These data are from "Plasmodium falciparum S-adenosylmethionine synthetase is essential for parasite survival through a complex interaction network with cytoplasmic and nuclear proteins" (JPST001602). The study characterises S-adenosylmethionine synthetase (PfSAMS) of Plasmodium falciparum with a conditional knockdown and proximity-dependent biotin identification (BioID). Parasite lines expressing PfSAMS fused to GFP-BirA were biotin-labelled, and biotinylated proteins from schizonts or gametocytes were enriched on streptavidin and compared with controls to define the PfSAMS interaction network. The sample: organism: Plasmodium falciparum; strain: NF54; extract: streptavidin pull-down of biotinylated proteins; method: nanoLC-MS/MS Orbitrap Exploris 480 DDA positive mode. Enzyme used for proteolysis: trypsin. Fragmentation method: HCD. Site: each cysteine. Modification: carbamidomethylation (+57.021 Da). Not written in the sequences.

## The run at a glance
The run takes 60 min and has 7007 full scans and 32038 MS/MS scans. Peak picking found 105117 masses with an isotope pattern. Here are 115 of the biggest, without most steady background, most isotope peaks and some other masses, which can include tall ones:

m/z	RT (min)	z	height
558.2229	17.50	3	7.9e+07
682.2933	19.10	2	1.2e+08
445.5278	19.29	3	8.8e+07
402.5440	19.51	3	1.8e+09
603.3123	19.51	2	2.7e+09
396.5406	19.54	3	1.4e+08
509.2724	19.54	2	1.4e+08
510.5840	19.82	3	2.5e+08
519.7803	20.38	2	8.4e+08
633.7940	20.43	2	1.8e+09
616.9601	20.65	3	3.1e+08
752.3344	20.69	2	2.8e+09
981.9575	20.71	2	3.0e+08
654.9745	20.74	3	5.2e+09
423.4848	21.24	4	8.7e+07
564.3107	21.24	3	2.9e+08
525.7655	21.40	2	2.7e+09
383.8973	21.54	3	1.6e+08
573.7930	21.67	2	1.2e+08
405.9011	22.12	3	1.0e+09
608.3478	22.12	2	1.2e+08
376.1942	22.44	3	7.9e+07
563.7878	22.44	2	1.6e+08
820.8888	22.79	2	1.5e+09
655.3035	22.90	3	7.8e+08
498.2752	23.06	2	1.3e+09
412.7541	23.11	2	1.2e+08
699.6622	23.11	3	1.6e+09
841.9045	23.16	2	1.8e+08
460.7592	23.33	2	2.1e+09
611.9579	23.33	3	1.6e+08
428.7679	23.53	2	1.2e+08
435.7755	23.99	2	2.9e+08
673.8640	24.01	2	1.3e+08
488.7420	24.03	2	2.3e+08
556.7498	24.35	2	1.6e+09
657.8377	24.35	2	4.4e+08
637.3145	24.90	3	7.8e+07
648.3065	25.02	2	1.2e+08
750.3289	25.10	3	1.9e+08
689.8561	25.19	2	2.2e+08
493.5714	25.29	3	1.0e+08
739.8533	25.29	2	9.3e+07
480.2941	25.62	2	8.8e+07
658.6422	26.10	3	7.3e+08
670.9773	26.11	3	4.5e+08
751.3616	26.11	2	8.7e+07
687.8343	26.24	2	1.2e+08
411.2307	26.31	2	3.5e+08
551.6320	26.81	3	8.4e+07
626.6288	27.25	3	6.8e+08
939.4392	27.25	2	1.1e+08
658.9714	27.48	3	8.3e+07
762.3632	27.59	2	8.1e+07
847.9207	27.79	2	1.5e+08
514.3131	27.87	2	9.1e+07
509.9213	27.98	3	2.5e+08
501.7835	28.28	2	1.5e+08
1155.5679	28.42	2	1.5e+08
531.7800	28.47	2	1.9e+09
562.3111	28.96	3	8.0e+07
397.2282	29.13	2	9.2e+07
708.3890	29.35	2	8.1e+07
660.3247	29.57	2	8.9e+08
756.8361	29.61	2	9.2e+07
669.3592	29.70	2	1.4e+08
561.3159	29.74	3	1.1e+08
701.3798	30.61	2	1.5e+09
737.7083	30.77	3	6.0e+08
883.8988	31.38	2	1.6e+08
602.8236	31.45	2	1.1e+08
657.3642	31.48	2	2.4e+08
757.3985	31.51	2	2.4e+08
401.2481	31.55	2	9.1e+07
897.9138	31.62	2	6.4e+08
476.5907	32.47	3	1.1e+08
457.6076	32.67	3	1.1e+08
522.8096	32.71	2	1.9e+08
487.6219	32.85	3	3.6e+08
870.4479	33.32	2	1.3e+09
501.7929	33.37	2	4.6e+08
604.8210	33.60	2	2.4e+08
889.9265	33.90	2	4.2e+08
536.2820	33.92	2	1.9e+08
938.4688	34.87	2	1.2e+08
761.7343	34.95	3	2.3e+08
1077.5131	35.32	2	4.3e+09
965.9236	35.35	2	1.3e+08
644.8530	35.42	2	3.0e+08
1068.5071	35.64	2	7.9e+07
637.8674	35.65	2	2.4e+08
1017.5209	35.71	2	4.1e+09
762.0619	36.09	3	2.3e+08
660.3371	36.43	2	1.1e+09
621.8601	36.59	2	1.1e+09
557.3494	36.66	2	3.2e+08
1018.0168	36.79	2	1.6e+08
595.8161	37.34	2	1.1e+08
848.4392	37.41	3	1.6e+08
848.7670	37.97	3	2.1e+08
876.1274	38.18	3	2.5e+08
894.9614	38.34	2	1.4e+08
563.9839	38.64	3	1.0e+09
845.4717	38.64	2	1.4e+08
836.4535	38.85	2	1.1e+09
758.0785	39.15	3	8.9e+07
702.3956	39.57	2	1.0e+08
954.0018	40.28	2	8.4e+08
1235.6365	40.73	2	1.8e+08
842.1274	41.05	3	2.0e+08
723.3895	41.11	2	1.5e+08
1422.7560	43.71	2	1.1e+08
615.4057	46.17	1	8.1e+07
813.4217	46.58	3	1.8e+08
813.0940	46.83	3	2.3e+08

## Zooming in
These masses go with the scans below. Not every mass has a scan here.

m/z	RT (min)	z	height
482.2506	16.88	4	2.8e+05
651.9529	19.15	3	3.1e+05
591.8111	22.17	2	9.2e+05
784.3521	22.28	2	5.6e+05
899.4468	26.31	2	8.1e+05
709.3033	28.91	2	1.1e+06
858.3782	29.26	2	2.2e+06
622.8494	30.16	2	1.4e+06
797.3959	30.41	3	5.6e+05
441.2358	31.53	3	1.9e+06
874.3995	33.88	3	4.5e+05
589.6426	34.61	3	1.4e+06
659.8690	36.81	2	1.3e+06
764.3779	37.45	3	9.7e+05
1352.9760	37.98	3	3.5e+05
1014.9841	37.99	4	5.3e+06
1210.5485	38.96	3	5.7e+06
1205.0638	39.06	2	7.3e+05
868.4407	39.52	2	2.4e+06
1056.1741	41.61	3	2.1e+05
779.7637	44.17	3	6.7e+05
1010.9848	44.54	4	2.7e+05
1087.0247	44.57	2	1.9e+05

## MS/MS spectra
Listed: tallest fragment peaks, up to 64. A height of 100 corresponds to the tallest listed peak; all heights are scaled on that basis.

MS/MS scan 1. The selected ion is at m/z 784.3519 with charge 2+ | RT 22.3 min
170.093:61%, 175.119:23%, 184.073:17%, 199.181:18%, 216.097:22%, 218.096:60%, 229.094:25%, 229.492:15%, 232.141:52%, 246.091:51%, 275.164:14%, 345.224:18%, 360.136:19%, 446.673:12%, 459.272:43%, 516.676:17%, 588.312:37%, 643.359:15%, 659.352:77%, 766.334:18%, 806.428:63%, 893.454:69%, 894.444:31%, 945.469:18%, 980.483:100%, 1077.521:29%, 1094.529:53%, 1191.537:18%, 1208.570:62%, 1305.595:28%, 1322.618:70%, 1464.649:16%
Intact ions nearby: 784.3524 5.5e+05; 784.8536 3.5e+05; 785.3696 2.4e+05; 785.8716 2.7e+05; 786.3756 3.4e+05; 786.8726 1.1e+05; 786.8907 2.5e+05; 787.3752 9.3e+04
Possible peptides: {"NMNNNSSFAENIGR": "99%"}
Fragment annotation: 175.119 -> y_1, 232.141 -> y_2, 345.224 -> y_3, 459.272 -> y_4, 588.312 -> y_5, 659.352 -> y_6, 806.428 -> y_7, 893.454 -> y_8, 980.483 -> y_9, 1094.529 -> y_10, 1208.570 -> y_11, 1322.618 -> y_12, 246.091 -> b_2, 360.136 -> b_3, 1191.537 -> y_11-NH3, 1305.595 -> y_12-NH3, 218.096 -> a_2, 229.094 -> internal NN

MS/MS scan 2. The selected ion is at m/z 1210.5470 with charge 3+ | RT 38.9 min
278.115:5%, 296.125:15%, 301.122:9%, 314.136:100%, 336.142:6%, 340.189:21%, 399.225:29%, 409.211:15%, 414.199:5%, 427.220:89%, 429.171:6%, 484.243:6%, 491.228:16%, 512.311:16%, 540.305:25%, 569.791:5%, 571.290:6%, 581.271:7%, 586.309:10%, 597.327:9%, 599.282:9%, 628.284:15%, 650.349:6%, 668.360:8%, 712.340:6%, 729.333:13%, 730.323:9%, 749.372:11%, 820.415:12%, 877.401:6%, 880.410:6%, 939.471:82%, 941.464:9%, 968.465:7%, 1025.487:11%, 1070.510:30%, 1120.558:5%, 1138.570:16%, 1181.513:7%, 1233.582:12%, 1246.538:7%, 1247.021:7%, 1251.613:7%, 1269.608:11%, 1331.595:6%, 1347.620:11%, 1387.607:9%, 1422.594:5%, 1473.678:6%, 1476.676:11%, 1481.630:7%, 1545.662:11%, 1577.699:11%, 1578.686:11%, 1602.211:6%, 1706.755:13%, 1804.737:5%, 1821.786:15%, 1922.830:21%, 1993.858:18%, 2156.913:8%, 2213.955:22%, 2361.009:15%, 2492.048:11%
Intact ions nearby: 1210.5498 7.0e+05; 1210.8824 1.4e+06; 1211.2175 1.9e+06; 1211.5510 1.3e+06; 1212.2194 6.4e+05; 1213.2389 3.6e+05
Possible peptides: {"SPELIGAGDQGIMFGYATDETENYMPLTHHYAT": "99%"}
Fragment annotation: 491.228 -> y_4, 628.284 -> y_5, 729.333 -> y_6, 939.471 -> y_8, 1070.510 -> y_9, 1233.582 -> y_10, 1347.620 -> y_11, 1476.676 -> y_12, 1577.699 -> y_13, 1706.755 -> y_14, 1821.786 -> y_15, 1922.830 -> y_16, 1993.858 -> y_17, 2156.913 -> y_18, 2213.955 -> y_19, 2361.009 -> y_20, 2492.048 -> y_21, 1246.538 -> y_21 2+, 1331.595 -> y_23 2+, 1481.630 -> y_26 2+, 1545.662 -> y_28 2+, 1602.211 -> y_29 2+, 314.136 -> b_3, 427.220 -> b_4, 540.305 -> b_5, 597.327 -> b_6, 668.360 -> b_7, 968.465 -> b_10, 1025.487 -> b_11, 1138.570 -> b_12, 1269.608 -> b_13, 1473.678 -> b_15, 730.323 -> y_12-NH3 2+, 1804.737 -> y_15-NH3, 296.125 -> b_3-H2O, 409.211 -> b_4-H2O, 650.349 -> b_7-H2O, 1120.558 -> b_12-H2O, 1251.613 -> b_13-H2O, 399.225 -> a_4, 512.311 -> a_5, 278.115 -> internal NY, 340.189 -> internal PEL, 414.199 -> internal DQGI, 586.309 -> internal PLTHH, 749.372 -> internal PLTHHY

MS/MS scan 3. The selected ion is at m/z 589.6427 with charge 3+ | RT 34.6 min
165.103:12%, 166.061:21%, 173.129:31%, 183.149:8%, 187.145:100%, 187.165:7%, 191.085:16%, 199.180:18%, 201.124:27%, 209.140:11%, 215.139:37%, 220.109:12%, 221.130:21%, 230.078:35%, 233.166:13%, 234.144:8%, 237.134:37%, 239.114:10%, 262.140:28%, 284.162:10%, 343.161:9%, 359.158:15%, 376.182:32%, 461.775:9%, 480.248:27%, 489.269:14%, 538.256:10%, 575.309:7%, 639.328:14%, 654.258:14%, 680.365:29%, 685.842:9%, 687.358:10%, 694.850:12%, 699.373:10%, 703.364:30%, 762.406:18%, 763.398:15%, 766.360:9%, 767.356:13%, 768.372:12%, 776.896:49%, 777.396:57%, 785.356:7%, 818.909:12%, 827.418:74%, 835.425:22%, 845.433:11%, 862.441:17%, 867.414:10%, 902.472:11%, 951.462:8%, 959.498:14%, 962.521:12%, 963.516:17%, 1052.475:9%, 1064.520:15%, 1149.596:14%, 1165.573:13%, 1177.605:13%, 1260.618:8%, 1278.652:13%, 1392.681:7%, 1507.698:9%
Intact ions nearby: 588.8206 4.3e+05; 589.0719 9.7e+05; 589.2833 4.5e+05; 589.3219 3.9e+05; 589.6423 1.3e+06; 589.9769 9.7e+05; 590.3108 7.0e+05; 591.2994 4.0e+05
Possible peptides: {"ITFQQFRDELLNDK": "99%"}
Fragment annotation: 262.140 -> y_2, 376.182 -> y_3, 489.269 -> y_4, 1149.596 -> y_9, 575.309 -> y_9 2+, 639.328 -> y_10 2+, 703.364 -> y_11 2+, 776.896 -> y_12 2+, 827.418 -> y_13 2+, 215.139 -> b_2, 1165.573 -> b_9, 1278.652 -> b_10, 359.158 -> y_3-NH3, 694.850 -> y_11-NH3 2+, 768.372 -> y_12-NH3 2+, 818.909 -> y_13-NH3 2+, 687.358 -> b_11-H2O 2+, 187.145 -> a_2, 230.078 -> internal ND, 343.161 -> internal LND, 777.396 -> y_12 2+ M+1

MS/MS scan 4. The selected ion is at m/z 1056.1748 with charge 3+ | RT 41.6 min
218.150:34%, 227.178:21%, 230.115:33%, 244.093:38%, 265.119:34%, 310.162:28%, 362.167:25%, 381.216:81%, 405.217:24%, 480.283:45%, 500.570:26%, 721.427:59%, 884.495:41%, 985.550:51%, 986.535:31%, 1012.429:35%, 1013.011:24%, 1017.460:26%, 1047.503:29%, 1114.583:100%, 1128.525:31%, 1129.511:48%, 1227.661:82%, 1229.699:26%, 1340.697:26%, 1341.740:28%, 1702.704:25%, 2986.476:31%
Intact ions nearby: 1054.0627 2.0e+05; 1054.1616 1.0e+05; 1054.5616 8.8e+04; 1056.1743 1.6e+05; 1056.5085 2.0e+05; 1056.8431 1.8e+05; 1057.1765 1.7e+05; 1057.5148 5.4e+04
Possible peptides: {"EYEFNNNNESITQDQLIETYLQVYAK": "90%"}
Fragment annotation: 218.150 -> y_2, 381.216 -> y_3, 480.283 -> y_4, 721.427 -> y_6, 884.495 -> y_7, 985.550 -> y_8, 1114.583 -> y_9, 1227.661 -> y_10, 265.119 -> a_2, 227.178 -> internal LI, 230.115 -> internal TQ, 244.093 -> internal NE, 405.217 -> internal YLQ

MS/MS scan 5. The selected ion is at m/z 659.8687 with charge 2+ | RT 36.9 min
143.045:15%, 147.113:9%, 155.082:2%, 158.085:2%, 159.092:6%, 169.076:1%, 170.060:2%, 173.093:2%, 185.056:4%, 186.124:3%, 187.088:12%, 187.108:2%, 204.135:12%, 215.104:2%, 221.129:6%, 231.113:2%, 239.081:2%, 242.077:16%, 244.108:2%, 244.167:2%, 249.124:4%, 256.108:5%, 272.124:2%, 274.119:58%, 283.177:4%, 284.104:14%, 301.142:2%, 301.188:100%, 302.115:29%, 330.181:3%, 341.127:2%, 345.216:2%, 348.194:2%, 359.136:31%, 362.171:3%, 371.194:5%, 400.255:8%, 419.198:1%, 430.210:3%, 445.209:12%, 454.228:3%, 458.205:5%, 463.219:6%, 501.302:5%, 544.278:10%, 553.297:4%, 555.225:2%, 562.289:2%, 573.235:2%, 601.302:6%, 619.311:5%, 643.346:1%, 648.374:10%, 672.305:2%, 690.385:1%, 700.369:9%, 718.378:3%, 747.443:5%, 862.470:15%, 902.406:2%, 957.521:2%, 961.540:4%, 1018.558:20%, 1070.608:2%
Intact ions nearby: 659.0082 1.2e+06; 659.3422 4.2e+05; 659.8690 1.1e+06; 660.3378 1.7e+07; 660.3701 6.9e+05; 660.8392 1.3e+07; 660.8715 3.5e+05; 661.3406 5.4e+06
Possible peptides: {"TFIEQILETPK": "90%"}
Fragment annotation: 147.113 -> y_1, 244.167 -> y_2, 345.216 -> y_3, 957.521 -> y_8, 1070.608 -> y_9, 249.124 -> b_2, 619.311 -> b_5, 231.113 -> b_2-H2O, 601.302 -> b_5-H2O, 221.129 -> a_2
Looks chimeric with: DWGVDVFTVPGK/2 at m/z 660.34, with 204.135 -> y_2, 301.188 -> y_3, 302.115 -> b_2, 359.136 -> b_3, 400.255 -> y_4, 458.205 -> b_4, 501.302 -> y_5, 573.235 -> b_5, 648.374 -> y_6, 672.305 -> b_6, 747.443 -> y_7, 862.470 -> y_8, 961.540 -> y_9, 1018.558 -> y_10

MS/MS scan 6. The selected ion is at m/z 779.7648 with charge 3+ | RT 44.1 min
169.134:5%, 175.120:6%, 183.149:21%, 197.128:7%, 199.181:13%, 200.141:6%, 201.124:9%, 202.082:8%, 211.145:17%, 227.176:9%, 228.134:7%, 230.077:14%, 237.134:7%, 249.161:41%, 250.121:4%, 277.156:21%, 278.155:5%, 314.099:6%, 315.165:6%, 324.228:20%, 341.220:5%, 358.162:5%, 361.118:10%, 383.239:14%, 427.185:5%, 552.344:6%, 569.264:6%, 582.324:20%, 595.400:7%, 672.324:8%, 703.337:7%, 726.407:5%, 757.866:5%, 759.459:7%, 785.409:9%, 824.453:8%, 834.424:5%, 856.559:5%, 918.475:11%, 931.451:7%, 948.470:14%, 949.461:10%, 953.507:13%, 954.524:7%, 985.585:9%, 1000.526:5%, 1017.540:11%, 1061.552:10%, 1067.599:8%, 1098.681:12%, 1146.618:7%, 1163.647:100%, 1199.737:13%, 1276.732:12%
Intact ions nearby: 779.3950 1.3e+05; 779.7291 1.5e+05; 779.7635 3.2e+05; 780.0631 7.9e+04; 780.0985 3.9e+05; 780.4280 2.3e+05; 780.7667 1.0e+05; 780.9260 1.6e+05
Possible peptides: {"YLIDESINLLPLENDLVHVK": "90%"}
Fragment annotation: 383.239 -> y_3, 595.400 -> y_5, 824.453 -> y_7, 953.507 -> y_8, 1163.647 -> y_10, 582.324 -> y_10 2+, 1276.732 -> y_11, 277.156 -> b_2, 834.424 -> b_7, 948.470 -> b_8, 1061.552 -> b_9, 1146.618 -> y_10-NH3, 703.337 -> b_6-H2O, 931.451 -> b_8-NH3, 249.161 -> a_2, 183.149 -> internal LP-CO, 199.181 -> internal LI-CO, 200.141 -> internal IN-CO, 201.124 -> internal SI, 202.082 -> internal ND-CO, 211.145 -> internal LP, 227.176 -> internal LI, 228.134 -> internal IN, 230.077 -> internal ND, 237.134 -> internal VH, 315.165 -> internal SIN, 324.228 -> internal LLP, 341.220 -> internal INL, 358.162 -> internal IDE

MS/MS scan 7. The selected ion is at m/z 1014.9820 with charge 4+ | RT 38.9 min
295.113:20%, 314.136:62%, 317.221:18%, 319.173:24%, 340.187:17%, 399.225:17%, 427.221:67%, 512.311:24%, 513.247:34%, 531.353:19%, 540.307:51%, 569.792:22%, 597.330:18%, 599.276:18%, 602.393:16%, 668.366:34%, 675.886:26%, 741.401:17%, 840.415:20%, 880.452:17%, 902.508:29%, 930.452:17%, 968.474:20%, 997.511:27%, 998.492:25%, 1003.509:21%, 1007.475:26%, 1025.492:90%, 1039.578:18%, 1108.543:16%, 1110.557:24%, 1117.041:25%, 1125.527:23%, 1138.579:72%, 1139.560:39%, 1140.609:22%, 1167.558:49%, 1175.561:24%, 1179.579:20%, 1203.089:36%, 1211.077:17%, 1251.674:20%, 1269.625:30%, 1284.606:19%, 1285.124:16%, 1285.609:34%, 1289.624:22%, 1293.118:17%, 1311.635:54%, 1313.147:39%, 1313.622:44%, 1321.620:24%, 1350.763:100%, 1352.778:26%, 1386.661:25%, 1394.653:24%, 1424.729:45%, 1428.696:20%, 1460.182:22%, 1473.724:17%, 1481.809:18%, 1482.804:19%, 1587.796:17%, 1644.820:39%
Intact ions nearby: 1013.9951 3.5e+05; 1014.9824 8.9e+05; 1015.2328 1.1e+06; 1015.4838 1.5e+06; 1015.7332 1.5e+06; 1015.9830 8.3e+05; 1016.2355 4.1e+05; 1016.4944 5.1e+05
Compared with scan 2, this peptide measures about 427.28 Da heavier. Shared peaks include that scan's b_3, b_4, b_5, b_6, b_7, b_10, b_11 and b_12. Shifted by that mass, divided by the ion's charge: scan 2's y_21 2+ to 1460.182 (y_25 2+ here).
Possible peptides: {"SPELIGAGDQGIM[Oxidation]FGYATDETENYMPLTHHYATLLGK": "98%"}
Fragment annotation: 317.221 -> y_3, 531.353 -> y_5, 602.393 -> y_6, 902.508 -> y_8, 1039.578 -> y_9, 1140.609 -> y_10, 1350.763 -> y_12, 675.886 -> y_12 2+, 1481.809 -> y_13, 741.401 -> y_13 2+, 1117.041 -> y_19 2+, 1167.558 -> y_20 2+, 1203.089 -> y_21 2+, 1284.606 -> y_22 2+, 1386.661 -> y_24 2+, 1460.182 -> y_25 2+, 314.136 -> b_3, 427.221 -> b_4, 540.307 -> b_5, 597.330 -> b_6, 668.366 -> b_7, 840.415 -> b_9, 968.474 -> b_10, 1025.492 -> b_11, 1138.579 -> b_12, 1285.609 -> b_13, 1108.543 -> y_19-NH3 2+, 1007.475 -> b_11-H2O, 399.225 -> a_4, 512.311 -> a_5, 295.113 -> internal M[Oxidation]F, 340.187 -> internal PEL, 1482.804 -> y_13 M+1

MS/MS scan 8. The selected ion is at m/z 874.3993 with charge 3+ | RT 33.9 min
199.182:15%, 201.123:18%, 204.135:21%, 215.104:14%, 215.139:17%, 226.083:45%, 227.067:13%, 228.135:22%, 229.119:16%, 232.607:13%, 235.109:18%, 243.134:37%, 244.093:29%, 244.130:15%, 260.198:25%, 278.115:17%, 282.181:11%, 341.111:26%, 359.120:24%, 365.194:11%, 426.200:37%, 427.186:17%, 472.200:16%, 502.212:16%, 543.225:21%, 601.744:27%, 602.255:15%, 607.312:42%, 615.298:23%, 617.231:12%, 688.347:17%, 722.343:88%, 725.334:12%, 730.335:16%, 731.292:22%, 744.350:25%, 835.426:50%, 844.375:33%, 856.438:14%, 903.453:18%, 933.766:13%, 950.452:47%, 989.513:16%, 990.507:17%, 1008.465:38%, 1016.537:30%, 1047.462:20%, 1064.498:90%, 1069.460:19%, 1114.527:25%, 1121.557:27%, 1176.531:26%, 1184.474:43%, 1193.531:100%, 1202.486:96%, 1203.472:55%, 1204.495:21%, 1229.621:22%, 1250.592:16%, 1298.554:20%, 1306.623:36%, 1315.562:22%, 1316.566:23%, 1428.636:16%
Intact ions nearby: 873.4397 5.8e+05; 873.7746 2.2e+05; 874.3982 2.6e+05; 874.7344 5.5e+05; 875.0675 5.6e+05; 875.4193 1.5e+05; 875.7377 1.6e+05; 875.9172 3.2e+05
Possible peptides: {"ENDINDKEEDILENDIDSEMLK": "99%"}
Fragment annotation: 260.198 -> y_2, 607.312 -> y_5, 722.343 -> y_6, 835.426 -> y_7, 950.452 -> y_8, 1064.498 -> y_9, 1193.531 -> y_10, 1306.623 -> y_11, 244.093 -> b_2, 359.120 -> b_3, 472.200 -> b_4, 1202.486 -> b_10, 601.744 -> b_10 2+, 1315.562 -> b_11, 1428.636 -> b_12, 1047.462 -> y_9-NH3, 226.083 -> b_2-H2O, 227.067 -> b_2-NH3, 341.111 -> b_3-H2O, 1069.460 -> b_9-H2O, 1184.474 -> b_10-H2O, 1298.554 -> b_11-NH3, 201.123 -> internal DI-CO, 215.139 -> internal LE-CO, 228.135 -> internal IN, 229.119 -> internal DI, 243.134 -> internal LE, 244.130 -> internal DK, 502.212 -> internal DKEE, 1316.566 -> b_11 M+1

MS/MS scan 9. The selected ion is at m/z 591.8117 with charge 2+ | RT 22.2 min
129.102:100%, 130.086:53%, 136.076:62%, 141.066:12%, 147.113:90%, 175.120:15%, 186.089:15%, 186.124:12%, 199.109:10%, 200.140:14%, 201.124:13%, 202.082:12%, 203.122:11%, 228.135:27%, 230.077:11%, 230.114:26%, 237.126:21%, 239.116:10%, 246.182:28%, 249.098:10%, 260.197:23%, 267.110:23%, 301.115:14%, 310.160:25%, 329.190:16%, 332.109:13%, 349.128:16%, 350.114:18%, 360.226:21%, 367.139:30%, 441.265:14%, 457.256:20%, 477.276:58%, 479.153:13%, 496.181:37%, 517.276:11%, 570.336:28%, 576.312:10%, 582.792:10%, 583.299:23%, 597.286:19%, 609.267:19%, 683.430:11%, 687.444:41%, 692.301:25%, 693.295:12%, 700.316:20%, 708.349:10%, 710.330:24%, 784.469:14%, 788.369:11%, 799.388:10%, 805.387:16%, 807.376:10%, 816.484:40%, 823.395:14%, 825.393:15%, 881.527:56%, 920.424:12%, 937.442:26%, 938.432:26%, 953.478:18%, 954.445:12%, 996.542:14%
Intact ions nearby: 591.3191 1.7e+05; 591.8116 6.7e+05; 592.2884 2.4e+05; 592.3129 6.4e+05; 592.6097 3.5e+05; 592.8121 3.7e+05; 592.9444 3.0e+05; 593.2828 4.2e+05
Possible peptides: {"DNHELTINVK": "99%"}
Fragment annotation: 147.113 -> y_1, 246.182 -> y_2, 360.226 -> y_3, 687.444 -> y_6, 816.484 -> y_7, 477.276 -> y_8 2+, 230.077 -> b_2, 367.139 -> b_3, 496.181 -> b_4, 609.267 -> b_5, 823.395 -> b_7, 937.442 -> b_8, 129.102 -> y_1-H2O, 130.086 -> y_1-NH3, 349.128 -> b_3-H2O, 350.114 -> b_3-NH3, 479.153 -> b_4-NH3, 692.301 -> b_6-H2O, 693.295 -> b_6-NH3, 805.387 -> b_7-H2O, 920.424 -> b_8-NH3, 202.082 -> a_2, 583.299 -> parent-NH3 2+, 200.140 -> internal IN-CO, 228.135 -> internal IN, 239.116 -> internal HE-CO, 249.098 -> internal HE-H2O, 267.110 -> internal HE

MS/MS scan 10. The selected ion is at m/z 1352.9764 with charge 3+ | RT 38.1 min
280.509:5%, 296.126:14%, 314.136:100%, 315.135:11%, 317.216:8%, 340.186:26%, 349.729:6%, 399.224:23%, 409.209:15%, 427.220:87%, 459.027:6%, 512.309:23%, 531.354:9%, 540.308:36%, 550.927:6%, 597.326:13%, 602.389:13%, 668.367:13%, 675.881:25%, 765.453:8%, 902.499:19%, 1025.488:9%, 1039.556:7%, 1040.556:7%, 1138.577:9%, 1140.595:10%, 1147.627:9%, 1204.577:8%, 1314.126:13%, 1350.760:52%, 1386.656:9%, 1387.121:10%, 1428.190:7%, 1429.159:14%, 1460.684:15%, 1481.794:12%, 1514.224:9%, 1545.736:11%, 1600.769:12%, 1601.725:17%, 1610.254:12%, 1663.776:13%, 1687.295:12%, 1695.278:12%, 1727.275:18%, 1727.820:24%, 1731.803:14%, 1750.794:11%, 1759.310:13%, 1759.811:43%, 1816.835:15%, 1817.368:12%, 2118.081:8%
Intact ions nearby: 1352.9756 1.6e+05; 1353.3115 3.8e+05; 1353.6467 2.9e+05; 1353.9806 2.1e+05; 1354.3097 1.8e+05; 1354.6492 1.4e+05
Same neutral mass as scan 7, in a different charge state. Shared peaks include scan 7's b_12, y_3, y_5, y_6, y_12, y_12 2+, y_13 and y_24 2+.
Possible peptides: {"SPELIGAGDQGIM[Oxidation]FGYATDETENYMPLTHHYATLLGK": "90%"}
Fragment annotation: 317.216 -> y_3, 531.354 -> y_5, 602.389 -> y_6, 765.453 -> y_7, 1350.760 -> y_12, 675.881 -> y_12 2+, 1481.794 -> y_13, 1386.656 -> y_24 2+, 1695.278 -> y_30 2+, 1759.310 -> y_32 2+, 314.136 -> b_3, 427.220 -> b_4, 540.308 -> b_5, 597.326 -> b_6, 668.367 -> b_7, 1025.488 -> b_11, 1138.577 -> b_12, 1750.794 -> y_32-NH3 2+, 296.126 -> b_3-H2O, 409.209 -> b_4-H2O, 399.224 -> a_4, 512.309 -> a_5, 340.186 -> internal PEL, 1759.811 -> y_32 2+ M+1

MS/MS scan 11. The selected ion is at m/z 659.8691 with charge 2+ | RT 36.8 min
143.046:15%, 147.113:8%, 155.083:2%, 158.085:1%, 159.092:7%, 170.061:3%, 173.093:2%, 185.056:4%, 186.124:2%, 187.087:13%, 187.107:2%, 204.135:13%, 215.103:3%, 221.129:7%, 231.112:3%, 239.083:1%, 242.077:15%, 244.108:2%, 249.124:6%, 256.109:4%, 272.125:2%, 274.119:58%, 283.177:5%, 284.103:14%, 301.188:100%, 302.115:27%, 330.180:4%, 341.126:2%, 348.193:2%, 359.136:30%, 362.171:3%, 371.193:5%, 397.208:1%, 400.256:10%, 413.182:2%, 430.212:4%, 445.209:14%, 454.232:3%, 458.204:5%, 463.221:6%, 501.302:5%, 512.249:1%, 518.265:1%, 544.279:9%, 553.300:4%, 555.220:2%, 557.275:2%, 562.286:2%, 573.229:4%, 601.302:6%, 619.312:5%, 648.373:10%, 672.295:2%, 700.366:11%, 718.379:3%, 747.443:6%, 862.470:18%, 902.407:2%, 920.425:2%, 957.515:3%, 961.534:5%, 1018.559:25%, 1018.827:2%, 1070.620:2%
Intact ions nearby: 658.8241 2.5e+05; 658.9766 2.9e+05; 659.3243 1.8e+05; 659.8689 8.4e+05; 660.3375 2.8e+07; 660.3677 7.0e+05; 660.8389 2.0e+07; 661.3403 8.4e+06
The same precursor as scan 5 and at about the same time. Shared peaks include that scan's b_2, b_5, y_1, y_8 and y_9.
Possible peptides: {"TFIEQILETPK": "90%"}
Fragment annotation: 147.113 -> y_1, 957.515 -> y_8, 1070.620 -> y_9, 249.124 -> b_2, 619.312 -> b_5, 231.112 -> b_2-H2O, 601.302 -> b_5-H2O, 221.129 -> a_2
Looks chimeric with: DWGVDVFTVPGK/2 at m/z 660.34, with 204.135 -> y_2, 301.188 -> y_3, 302.115 -> b_2, 359.136 -> b_3, 400.256 -> y_4, 458.204 -> b_4, 501.302 -> y_5, 573.229 -> b_5, 648.373 -> y_6, 747.443 -> y_7, 862.470 -> y_8, 961.534 -> y_9, 1018.559 -> y_10

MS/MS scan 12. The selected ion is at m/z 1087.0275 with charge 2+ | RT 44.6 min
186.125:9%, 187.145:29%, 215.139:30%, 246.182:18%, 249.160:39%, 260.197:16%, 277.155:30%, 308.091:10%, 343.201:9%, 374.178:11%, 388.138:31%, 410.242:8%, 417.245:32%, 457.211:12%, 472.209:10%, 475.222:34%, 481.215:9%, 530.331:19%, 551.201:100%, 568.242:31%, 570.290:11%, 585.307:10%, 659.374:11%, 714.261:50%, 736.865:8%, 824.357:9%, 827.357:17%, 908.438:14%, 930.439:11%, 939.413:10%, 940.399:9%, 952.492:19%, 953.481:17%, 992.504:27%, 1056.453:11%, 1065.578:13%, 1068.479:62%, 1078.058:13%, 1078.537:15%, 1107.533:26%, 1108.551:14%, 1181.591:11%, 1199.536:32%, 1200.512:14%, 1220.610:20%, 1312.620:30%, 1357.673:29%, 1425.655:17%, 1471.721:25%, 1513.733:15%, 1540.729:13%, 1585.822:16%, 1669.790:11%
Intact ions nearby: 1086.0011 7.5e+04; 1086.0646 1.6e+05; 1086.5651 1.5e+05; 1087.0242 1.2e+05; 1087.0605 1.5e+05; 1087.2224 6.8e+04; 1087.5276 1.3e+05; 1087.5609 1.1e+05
Possible peptides: {"YLLDGADLLMCNLISSCSK": "90%"}
Fragment annotation: 481.215 -> y_4, 568.242 -> y_5, 908.438 -> y_8, 1068.479 -> y_9, 1199.536 -> y_10, 1312.620 -> y_11, 1540.729 -> y_13, 277.155 -> b_2, 249.160 -> a_2

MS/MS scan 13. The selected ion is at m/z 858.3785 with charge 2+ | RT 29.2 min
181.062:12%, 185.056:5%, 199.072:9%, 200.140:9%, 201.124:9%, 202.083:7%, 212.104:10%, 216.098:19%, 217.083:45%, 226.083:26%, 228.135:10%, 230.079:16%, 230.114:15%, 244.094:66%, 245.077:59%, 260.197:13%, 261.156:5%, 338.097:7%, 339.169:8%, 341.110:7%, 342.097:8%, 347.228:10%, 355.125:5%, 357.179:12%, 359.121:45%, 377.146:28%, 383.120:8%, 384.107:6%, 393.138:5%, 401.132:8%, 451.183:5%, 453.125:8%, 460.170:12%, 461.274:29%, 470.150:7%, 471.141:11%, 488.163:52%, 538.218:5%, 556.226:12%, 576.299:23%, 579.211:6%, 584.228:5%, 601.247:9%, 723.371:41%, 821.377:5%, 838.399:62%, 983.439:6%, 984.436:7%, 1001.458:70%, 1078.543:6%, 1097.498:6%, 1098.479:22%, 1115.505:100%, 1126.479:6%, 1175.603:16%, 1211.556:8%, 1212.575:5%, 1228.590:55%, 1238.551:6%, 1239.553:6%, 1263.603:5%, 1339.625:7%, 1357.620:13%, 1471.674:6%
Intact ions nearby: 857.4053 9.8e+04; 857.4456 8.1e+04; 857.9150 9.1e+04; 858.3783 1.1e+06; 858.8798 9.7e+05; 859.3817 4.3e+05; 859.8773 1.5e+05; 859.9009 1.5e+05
Possible peptides: {"DENELNYDFDNSLK": "99%"}
Fragment annotation: 260.197 -> y_2, 347.228 -> y_3, 461.274 -> y_4, 576.299 -> y_5, 723.371 -> y_6, 838.399 -> y_7, 1001.458 -> y_8, 1115.505 -> y_9, 1228.590 -> y_10, 1357.620 -> y_11, 1471.674 -> y_12, 245.077 -> b_2, 359.121 -> b_3, 488.163 -> b_4, 601.247 -> b_5, 821.377 -> y_7-NH3, 983.439 -> y_8-H2O, 984.436 -> y_8-NH3, 1097.498 -> y_9-H2O, 1098.479 -> y_9-NH3, 1211.556 -> y_10-NH3, 1339.625 -> y_11-H2O, 341.110 -> b_3-H2O, 342.097 -> b_3-NH3, 470.150 -> b_4-H2O, 471.141 -> b_4-NH3, 584.228 -> b_5-NH3, 217.083 -> a_2, 460.170 -> a_4, 200.140 -> internal LN-CO, 201.124 -> internal SL, 202.083 -> internal NS, 216.098 -> internal EN-CO, 226.083 -> internal EN-H2O, 228.135 -> internal LN, 230.079 -> internal DN, 244.094 -> internal EN, 339.169 -> internal NEL-H2O, 357.179 -> internal NEL, 377.146 -> internal FDN

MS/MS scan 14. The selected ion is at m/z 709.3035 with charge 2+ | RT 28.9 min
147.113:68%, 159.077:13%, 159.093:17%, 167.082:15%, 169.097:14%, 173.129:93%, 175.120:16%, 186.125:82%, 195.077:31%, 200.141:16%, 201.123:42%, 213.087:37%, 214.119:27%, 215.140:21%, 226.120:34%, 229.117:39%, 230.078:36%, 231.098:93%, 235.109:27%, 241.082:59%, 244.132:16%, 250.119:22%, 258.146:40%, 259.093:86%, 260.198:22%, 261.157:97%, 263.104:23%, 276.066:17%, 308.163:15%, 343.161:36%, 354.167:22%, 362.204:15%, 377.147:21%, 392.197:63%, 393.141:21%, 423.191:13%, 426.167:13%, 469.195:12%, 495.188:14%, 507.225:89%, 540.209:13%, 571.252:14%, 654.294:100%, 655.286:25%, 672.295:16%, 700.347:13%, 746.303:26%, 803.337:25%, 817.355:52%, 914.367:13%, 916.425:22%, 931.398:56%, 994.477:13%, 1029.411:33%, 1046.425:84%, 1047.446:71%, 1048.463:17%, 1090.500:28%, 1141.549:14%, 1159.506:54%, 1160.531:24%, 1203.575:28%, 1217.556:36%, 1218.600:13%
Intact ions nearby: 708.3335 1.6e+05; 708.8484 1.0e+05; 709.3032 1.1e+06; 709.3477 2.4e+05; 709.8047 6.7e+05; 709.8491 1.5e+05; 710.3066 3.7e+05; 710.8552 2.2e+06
Possible peptides: {"EELDNYFDMNK": "99%"}
Fragment annotation: 147.113 -> y_1, 261.157 -> y_2, 392.197 -> y_3, 507.225 -> y_4, 654.294 -> y_5, 817.355 -> y_6, 931.398 -> y_7, 1046.425 -> y_8, 1159.506 -> y_9, 259.093 -> b_2, 244.132 -> y_2-NH3, 914.367 -> y_7-NH3, 571.252 -> y_9-H2O 2+, 241.082 -> b_2-H2O, 354.167 -> b_3-H2O, 469.195 -> b_4-H2O, 746.303 -> b_6-H2O, 231.098 -> a_2, 201.123 -> internal LD-CO, 229.117 -> internal LD, 230.078 -> internal DN, 235.109 -> internal FD-CO, 263.104 -> internal FD, 343.161 -> internal LDN, 393.141 -> internal DNY, 426.167 -> internal YFD, 540.209 -> internal DNYF

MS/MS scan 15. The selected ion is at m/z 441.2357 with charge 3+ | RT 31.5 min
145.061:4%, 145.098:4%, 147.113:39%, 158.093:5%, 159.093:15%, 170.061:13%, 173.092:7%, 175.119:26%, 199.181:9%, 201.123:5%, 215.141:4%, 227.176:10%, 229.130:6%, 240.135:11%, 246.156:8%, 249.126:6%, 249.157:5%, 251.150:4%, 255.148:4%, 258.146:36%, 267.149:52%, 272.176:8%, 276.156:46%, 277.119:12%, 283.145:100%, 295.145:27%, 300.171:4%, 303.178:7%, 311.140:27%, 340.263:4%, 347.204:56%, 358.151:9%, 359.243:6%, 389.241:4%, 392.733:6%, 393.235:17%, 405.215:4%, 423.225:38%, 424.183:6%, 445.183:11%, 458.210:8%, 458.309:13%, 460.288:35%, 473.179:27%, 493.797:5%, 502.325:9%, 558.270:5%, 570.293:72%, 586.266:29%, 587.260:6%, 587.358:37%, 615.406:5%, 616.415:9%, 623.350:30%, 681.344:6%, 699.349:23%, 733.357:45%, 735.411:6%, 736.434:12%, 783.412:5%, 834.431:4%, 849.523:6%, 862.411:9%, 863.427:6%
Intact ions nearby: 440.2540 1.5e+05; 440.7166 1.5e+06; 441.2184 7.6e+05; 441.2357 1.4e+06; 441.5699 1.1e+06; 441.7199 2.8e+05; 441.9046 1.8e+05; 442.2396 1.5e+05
Possible peptides: {"N[Deamidated]GYHILYLTAR": "98%"}
Fragment annotation: 175.119 -> y_1, 246.156 -> y_2, 347.204 -> y_3, 460.288 -> y_4, 623.350 -> y_5, 736.434 -> y_6, 849.523 -> y_7, 493.797 -> y_8 2+, 473.179 -> b_4, 586.266 -> b_5, 699.349 -> b_6, 862.411 -> b_7, 158.093 -> y_1-NH3, 229.130 -> y_2-NH3, 303.178 -> y_5-H2O 2+, 681.344 -> b_6-H2O, 145.061 -> a_2, 445.183 -> a_4, 558.270 -> a_5, 358.151 -> internal GYH

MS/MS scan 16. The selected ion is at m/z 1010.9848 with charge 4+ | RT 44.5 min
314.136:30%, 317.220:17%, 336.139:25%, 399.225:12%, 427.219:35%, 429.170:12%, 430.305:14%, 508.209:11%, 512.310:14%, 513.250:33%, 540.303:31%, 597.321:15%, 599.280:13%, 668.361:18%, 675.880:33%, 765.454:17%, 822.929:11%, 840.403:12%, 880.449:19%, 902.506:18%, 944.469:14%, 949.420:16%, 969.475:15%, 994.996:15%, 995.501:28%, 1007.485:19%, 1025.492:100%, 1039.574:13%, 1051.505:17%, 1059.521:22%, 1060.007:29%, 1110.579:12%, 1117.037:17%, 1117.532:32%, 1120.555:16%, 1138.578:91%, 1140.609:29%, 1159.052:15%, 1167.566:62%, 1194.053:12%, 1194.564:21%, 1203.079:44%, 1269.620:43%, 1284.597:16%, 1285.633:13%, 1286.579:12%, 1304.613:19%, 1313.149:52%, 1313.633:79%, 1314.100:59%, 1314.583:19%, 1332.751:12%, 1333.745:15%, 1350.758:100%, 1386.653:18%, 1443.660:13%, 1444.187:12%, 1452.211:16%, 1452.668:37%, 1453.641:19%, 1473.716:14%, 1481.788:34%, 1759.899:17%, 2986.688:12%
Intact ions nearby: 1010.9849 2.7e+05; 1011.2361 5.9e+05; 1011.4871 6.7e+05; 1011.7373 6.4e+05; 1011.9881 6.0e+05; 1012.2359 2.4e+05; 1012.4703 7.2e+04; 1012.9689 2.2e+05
Against scan 7, this peptide measures about 15.99 Da lighter. Recurring here: scan 7's y_12, y_12 2+, y_13, y_19 2+, y_20 2+, y_21 2+, y_22 2+ and y_24 2+. Moved by the same mass: that scan's b_13 to 1269.620.
Possible peptides: {"SPELIGAGDQGIMFGYATDETENYMPLTHHYATLLGK": "99%"}
Fragment annotation: 317.220 -> y_3, 430.305 -> y_4, 765.454 -> y_7, 902.506 -> y_8, 1039.574 -> y_9, 1140.609 -> y_10, 1350.758 -> y_12, 675.880 -> y_12 2+, 1481.788 -> y_13, 822.929 -> y_14 2+, 944.469 -> y_16 2+, 994.996 -> y_17 2+, 1059.521 -> y_18 2+, 1117.037 -> y_19 2+, 1167.566 -> y_20 2+, 1203.079 -> y_21 2+, 1284.597 -> y_22 2+, 1386.653 -> y_24 2+, 314.136 -> b_3, 427.219 -> b_4, 540.303 -> b_5, 597.321 -> b_6, 668.361 -> b_7, 840.403 -> b_9, 1025.492 -> b_11, 1138.578 -> b_12, 1269.620 -> b_13, 1473.716 -> b_15, 1332.751 -> y_12-H2O, 1333.745 -> y_12-NH3, 1159.052 -> y_20-NH3 2+, 1194.053 -> y_21-H2O 2+, 1194.564 -> y_21-NH3 2+, 1304.613 -> y_23-NH3 2+, 1443.660 -> y_25-NH3 2+, 1007.485 -> b_11-H2O, 1120.555 -> b_12-H2O, 399.225 -> a_4, 512.310 -> a_5, 1110.579 -> a_12, 336.139 -> internal MFG, 995.501 -> y_17 2+ M+1, 1117.532 -> y_19 2+ M+1

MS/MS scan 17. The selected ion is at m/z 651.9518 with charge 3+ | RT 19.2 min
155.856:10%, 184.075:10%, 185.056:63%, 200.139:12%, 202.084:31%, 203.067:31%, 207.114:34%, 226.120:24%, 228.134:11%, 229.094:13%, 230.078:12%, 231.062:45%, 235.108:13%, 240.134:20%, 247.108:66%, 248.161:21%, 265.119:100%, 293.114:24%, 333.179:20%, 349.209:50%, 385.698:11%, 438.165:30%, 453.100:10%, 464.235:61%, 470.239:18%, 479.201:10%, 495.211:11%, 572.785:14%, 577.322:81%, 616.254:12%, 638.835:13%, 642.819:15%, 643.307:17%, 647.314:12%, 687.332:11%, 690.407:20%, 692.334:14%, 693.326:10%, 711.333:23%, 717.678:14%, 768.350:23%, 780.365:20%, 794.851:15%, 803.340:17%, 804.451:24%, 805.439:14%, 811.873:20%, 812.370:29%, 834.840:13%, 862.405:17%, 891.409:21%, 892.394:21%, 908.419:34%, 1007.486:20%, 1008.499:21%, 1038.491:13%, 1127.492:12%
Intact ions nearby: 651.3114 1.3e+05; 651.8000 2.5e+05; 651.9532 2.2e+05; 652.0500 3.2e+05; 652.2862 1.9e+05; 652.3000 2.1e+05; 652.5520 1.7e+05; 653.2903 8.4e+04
Possible peptides: {"DDTSNYNHVQYFHGEK": "99%"}
Fragment annotation: 333.179 -> y_3, 470.239 -> y_4, 780.365 -> y_6, 908.419 -> y_7, 1007.486 -> y_8, 572.785 -> y_9 2+, 711.333 -> y_11 2+, 768.350 -> y_12 2+, 811.873 -> y_13 2+, 862.405 -> y_14 2+, 231.062 -> b_2, 891.409 -> y_7-NH3, 203.067 -> a_2, 812.370 -> y_13 2+ M+1
Looks chimeric with: EYYADDKNTNDKNNDNIIDTTK/4 at m/z 651.80, with 248.161 -> y_2, 293.114 -> b_2, 349.209 -> y_3, 464.235 -> y_4, 577.322 -> y_5, 690.407 -> y_6, 804.451 -> y_7

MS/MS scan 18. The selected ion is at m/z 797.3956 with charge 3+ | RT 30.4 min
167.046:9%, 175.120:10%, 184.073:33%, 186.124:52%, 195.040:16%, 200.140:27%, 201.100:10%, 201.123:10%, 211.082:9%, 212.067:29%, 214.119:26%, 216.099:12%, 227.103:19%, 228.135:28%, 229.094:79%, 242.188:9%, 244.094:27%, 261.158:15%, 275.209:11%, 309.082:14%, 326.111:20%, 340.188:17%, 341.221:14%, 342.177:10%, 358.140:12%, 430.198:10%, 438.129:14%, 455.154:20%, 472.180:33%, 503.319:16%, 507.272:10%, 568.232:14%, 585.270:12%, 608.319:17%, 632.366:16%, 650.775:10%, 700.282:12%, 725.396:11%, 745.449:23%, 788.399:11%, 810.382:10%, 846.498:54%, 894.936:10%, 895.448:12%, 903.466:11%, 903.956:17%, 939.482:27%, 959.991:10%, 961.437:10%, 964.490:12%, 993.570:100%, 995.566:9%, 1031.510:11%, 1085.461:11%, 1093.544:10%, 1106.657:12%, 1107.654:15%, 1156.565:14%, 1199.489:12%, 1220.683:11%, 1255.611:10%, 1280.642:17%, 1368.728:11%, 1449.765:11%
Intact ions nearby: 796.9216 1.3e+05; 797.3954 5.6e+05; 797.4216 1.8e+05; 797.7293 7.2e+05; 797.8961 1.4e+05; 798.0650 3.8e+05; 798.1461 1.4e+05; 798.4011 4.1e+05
Possible peptides: {"NNNEINNENNNIFTLEDLKK": "99%"}
Fragment annotation: 275.209 -> y_2, 503.319 -> y_4, 632.366 -> y_5, 745.449 -> y_6, 846.498 -> y_7, 993.570 -> y_8, 1106.657 -> y_9, 1220.683 -> y_10, 903.466 -> y_15 2+, 959.991 -> y_16 2+, 229.094 -> b_2, 472.180 -> b_4, 585.270 -> b_5, 894.936 -> y_15-NH3 2+, 211.082 -> b_2-H2O, 212.067 -> b_2-NH3, 326.111 -> b_3-NH3, 455.154 -> b_4-NH3, 568.232 -> b_5-NH3, 201.100 -> a_2, 200.140 -> internal IN-CO, 216.099 -> internal NE-CO, 228.135 -> internal IN, 242.188 -> internal LK, 244.094 -> internal NE, 342.177 -> internal INN, 358.140 -> internal NNE, 1107.654 -> y_9 M+1

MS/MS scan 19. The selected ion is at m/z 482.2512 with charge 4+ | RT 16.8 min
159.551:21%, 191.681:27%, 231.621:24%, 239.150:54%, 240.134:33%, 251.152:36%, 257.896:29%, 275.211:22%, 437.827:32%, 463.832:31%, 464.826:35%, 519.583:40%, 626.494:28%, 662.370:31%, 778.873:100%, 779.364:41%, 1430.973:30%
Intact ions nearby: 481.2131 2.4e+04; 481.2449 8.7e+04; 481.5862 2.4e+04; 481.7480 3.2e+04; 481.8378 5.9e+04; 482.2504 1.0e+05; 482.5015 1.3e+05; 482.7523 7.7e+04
Possible peptides: {"IQKPPNVEDDQCINKK": "60%", "none of these": "40%"}
Fragment annotation: 275.211 -> y_2, 662.370 -> y_5, 778.873 -> y_13 2+, 519.583 -> y_13 3+

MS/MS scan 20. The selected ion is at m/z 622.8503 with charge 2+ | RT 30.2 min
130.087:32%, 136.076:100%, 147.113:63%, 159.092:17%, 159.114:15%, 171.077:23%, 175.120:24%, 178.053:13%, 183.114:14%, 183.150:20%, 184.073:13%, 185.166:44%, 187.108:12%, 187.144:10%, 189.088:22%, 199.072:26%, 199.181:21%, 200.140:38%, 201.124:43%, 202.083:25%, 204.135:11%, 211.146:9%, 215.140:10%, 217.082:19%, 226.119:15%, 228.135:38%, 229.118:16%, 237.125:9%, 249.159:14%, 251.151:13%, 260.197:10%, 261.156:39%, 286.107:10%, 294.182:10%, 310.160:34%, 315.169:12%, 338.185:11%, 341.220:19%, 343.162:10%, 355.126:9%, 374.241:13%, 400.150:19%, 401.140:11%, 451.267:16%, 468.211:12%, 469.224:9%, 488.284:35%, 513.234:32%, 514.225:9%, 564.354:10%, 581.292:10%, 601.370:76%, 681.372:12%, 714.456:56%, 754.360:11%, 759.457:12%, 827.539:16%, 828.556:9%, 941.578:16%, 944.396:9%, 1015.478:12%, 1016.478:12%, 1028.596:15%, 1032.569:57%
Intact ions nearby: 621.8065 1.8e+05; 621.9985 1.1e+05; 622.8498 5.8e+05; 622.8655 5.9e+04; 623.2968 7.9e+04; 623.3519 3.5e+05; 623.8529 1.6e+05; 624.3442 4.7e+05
Possible peptides: {"ESSNLLLNLNK": "99%"}
Fragment annotation: 147.113 -> y_1, 261.156 -> y_2, 374.241 -> y_3, 488.284 -> y_4, 601.370 -> y_5, 714.456 -> y_6, 827.539 -> y_7, 941.578 -> y_8, 217.082 -> b_2, 130.087 -> y_1-NH3, 199.072 -> b_2-H2O, 286.107 -> b_3-H2O, 400.150 -> b_4-H2O, 513.234 -> b_5-H2O, 189.088 -> a_2, 315.169 -> internal SNL, 341.220 -> internal NLL

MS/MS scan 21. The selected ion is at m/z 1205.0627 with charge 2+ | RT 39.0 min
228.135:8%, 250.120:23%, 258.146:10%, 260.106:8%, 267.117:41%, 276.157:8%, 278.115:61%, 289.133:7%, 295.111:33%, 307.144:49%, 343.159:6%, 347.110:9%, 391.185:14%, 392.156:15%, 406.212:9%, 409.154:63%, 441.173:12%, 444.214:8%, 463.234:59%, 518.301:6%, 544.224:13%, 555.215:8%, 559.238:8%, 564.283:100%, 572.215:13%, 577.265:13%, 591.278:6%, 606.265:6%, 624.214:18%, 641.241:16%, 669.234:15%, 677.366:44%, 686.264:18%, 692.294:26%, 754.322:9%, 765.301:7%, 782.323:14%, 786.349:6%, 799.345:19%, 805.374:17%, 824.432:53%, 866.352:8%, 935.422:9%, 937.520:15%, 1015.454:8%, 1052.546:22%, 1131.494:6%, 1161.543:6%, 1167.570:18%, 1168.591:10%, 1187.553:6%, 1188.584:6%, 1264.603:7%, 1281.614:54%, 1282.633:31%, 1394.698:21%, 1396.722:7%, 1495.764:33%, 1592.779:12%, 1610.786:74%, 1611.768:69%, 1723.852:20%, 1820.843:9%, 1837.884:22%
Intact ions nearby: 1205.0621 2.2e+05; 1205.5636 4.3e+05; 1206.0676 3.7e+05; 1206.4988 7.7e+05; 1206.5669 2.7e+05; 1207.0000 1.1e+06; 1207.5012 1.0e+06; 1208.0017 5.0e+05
Possible peptides: {"MYNYNIDTLNDDIFITGVCK": "99%"}
Fragment annotation: 307.144 -> y_2, 406.212 -> y_3, 463.234 -> y_4, 564.283 -> y_5, 677.366 -> y_6, 824.432 -> y_7, 937.520 -> y_8, 1052.546 -> y_9, 1167.570 -> y_10, 1281.614 -> y_11, 1394.698 -> y_12, 1610.786 -> y_14, 1723.852 -> y_15, 1837.884 -> y_16, 295.111 -> b_2, 409.154 -> b_3, 572.215 -> b_4, 686.264 -> b_5, 799.345 -> b_6, 289.133 -> y_2-H2O, 1592.779 -> y_14-H2O, 669.234 -> b_5-NH3, 782.323 -> b_6-NH3, 267.117 -> a_2, 544.224 -> a_4, 228.135 -> internal NI, 250.120 -> internal YN-CO, 258.146 -> internal TGV, 260.106 -> internal VC, 278.115 -> internal YN, 343.159 -> internal NID, 392.156 -> internal NYN

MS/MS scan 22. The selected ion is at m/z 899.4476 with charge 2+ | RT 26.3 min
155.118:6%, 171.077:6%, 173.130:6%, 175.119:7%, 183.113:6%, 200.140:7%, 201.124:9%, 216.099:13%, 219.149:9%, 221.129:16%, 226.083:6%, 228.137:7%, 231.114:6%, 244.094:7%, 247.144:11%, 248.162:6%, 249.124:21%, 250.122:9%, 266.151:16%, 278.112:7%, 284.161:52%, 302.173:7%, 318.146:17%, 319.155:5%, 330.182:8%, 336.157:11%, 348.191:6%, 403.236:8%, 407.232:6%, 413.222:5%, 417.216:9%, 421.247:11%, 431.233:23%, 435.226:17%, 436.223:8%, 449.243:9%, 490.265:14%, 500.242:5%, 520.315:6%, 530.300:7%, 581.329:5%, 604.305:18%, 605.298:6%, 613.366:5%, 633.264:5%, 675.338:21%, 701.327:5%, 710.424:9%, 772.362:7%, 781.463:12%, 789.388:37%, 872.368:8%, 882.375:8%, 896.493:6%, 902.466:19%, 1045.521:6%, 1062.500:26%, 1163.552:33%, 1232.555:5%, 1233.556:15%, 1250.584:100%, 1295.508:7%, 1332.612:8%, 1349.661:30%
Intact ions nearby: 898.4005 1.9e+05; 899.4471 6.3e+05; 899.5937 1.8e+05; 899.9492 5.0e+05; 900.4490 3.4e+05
Possible peptides: {"LSTFVSTCINANNQTK": "99%"}
Fragment annotation: 248.162 -> y_2, 490.265 -> y_4, 604.305 -> y_5, 675.338 -> y_6, 789.388 -> y_7, 902.466 -> y_8, 1062.500 -> y_9, 1163.552 -> y_10, 1250.584 -> y_11, 1349.661 -> y_12, 201.124 -> b_2, 302.173 -> b_3, 449.243 -> b_4, 772.362 -> y_7-NH3, 1232.555 -> y_11-H2O, 1233.556 -> y_11-NH3, 1332.612 -> y_12-NH3, 183.113 -> b_2-H2O, 284.161 -> b_3-H2O, 431.233 -> b_4-H2O, 530.300 -> b_5-H2O, 173.130 -> a_2, 421.247 -> a_4, 200.140 -> internal IN-CO, 219.149 -> internal FV-CO, 221.129 -> internal TF-CO, 228.137 -> internal IN, 231.114 -> internal TF-H2O, 247.144 -> internal FV, 249.124 -> internal TF, 318.146 -> internal STF-H2O, 330.182 -> internal TFV-H2O, 336.157 -> internal STF, 348.191 -> internal TFV, 435.226 -> internal STFV

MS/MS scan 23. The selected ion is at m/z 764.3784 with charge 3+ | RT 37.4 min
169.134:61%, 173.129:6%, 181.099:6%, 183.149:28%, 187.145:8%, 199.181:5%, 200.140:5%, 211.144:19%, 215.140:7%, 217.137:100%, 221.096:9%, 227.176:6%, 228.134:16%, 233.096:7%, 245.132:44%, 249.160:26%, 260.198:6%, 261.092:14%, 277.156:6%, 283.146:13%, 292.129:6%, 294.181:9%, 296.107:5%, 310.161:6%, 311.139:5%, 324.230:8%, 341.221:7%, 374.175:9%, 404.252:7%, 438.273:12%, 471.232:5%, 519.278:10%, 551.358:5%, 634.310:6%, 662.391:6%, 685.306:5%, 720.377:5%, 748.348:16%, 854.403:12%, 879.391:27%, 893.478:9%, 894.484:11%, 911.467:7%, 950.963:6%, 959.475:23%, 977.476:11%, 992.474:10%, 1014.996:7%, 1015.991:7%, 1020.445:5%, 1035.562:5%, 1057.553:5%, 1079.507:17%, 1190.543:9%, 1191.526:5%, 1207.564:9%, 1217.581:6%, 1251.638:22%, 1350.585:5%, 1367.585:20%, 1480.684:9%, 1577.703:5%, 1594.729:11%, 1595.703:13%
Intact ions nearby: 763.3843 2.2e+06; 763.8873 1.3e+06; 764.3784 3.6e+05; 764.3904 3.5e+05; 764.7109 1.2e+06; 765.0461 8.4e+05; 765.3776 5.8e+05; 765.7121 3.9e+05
Possible peptides: {"IMEPILNLCQSIMNDDKEK": "99%"}
Fragment annotation: 404.252 -> y_3, 519.278 -> y_4, 634.310 -> y_5, 748.348 -> y_6, 879.391 -> y_7, 992.474 -> y_8, 1079.507 -> y_9, 1207.564 -> y_10, 1367.585 -> y_11, 1480.684 -> y_12, 1594.729 -> y_13, 854.403 -> y_14 2+, 959.475 -> y_16 2+, 245.132 -> b_2, 374.175 -> b_3, 471.232 -> b_4, 1190.543 -> y_10-NH3, 1577.703 -> y_13-NH3, 950.963 -> y_16-NH3 2+, 1014.996 -> y_17-H2O 2+, 217.137 -> a_2, 183.149 -> internal PI-CO, 199.181 -> internal IL-CO, 200.140 -> internal LN-CO, 211.144 -> internal PI, 227.176 -> internal IL, 228.134 -> internal LN, 233.096 -> internal ME-CO, 261.092 -> internal ME, 324.230 -> internal PIL, 341.221 -> internal ILN, 438.273 -> internal PILN, 551.358 -> internal PILNL

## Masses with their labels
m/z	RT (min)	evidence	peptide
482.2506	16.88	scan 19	IQKPPNVEDDQCINKK (uncertain)
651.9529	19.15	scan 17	DDTSNYNHVQYFHGEK
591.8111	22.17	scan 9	DNHELTINVK
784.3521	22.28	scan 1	NMNNNSSFAENIGR
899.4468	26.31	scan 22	LSTFVSTCINANNQTK
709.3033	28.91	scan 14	EELDNYFDMNK
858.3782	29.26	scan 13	DENELNYDFDNSLK
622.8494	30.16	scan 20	ESSNLLLNLNK
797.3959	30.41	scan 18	NNNEINNENNNIFTLEDLKK
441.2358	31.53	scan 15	N[Deamidated]GYHILYLTAR
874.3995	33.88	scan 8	ENDINDKEEDILENDIDSEMLK
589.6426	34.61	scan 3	ITFQQFRDELLNDK
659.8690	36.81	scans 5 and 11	TFIEQILETPK
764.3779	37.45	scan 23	IMEPILNLCQSIMNDDKEK
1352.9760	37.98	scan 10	SPELIGAGDQGIM[Oxidation]FGYATDETENYMPLTHHYATLLGK
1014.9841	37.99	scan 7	SPELIGAGDQGIM[Oxidation]FGYATDETENYMPLTHHYATLLGK
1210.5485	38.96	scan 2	SPELIGAGDQGIMFGYATDETENYMPLTHHYAT
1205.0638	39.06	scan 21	MYNYNIDTLNDDIFITGVCK
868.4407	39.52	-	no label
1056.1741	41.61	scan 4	EYEFNNNNESITQDQLIETYLQVYAK
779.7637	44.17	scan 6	YLIDESINLLPLENDLVHVK
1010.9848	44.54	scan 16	SPELIGAGDQGIMFGYATDETENYMPLTHHYATLLGK
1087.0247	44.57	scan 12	YLLDGADLLMCNLISSCSK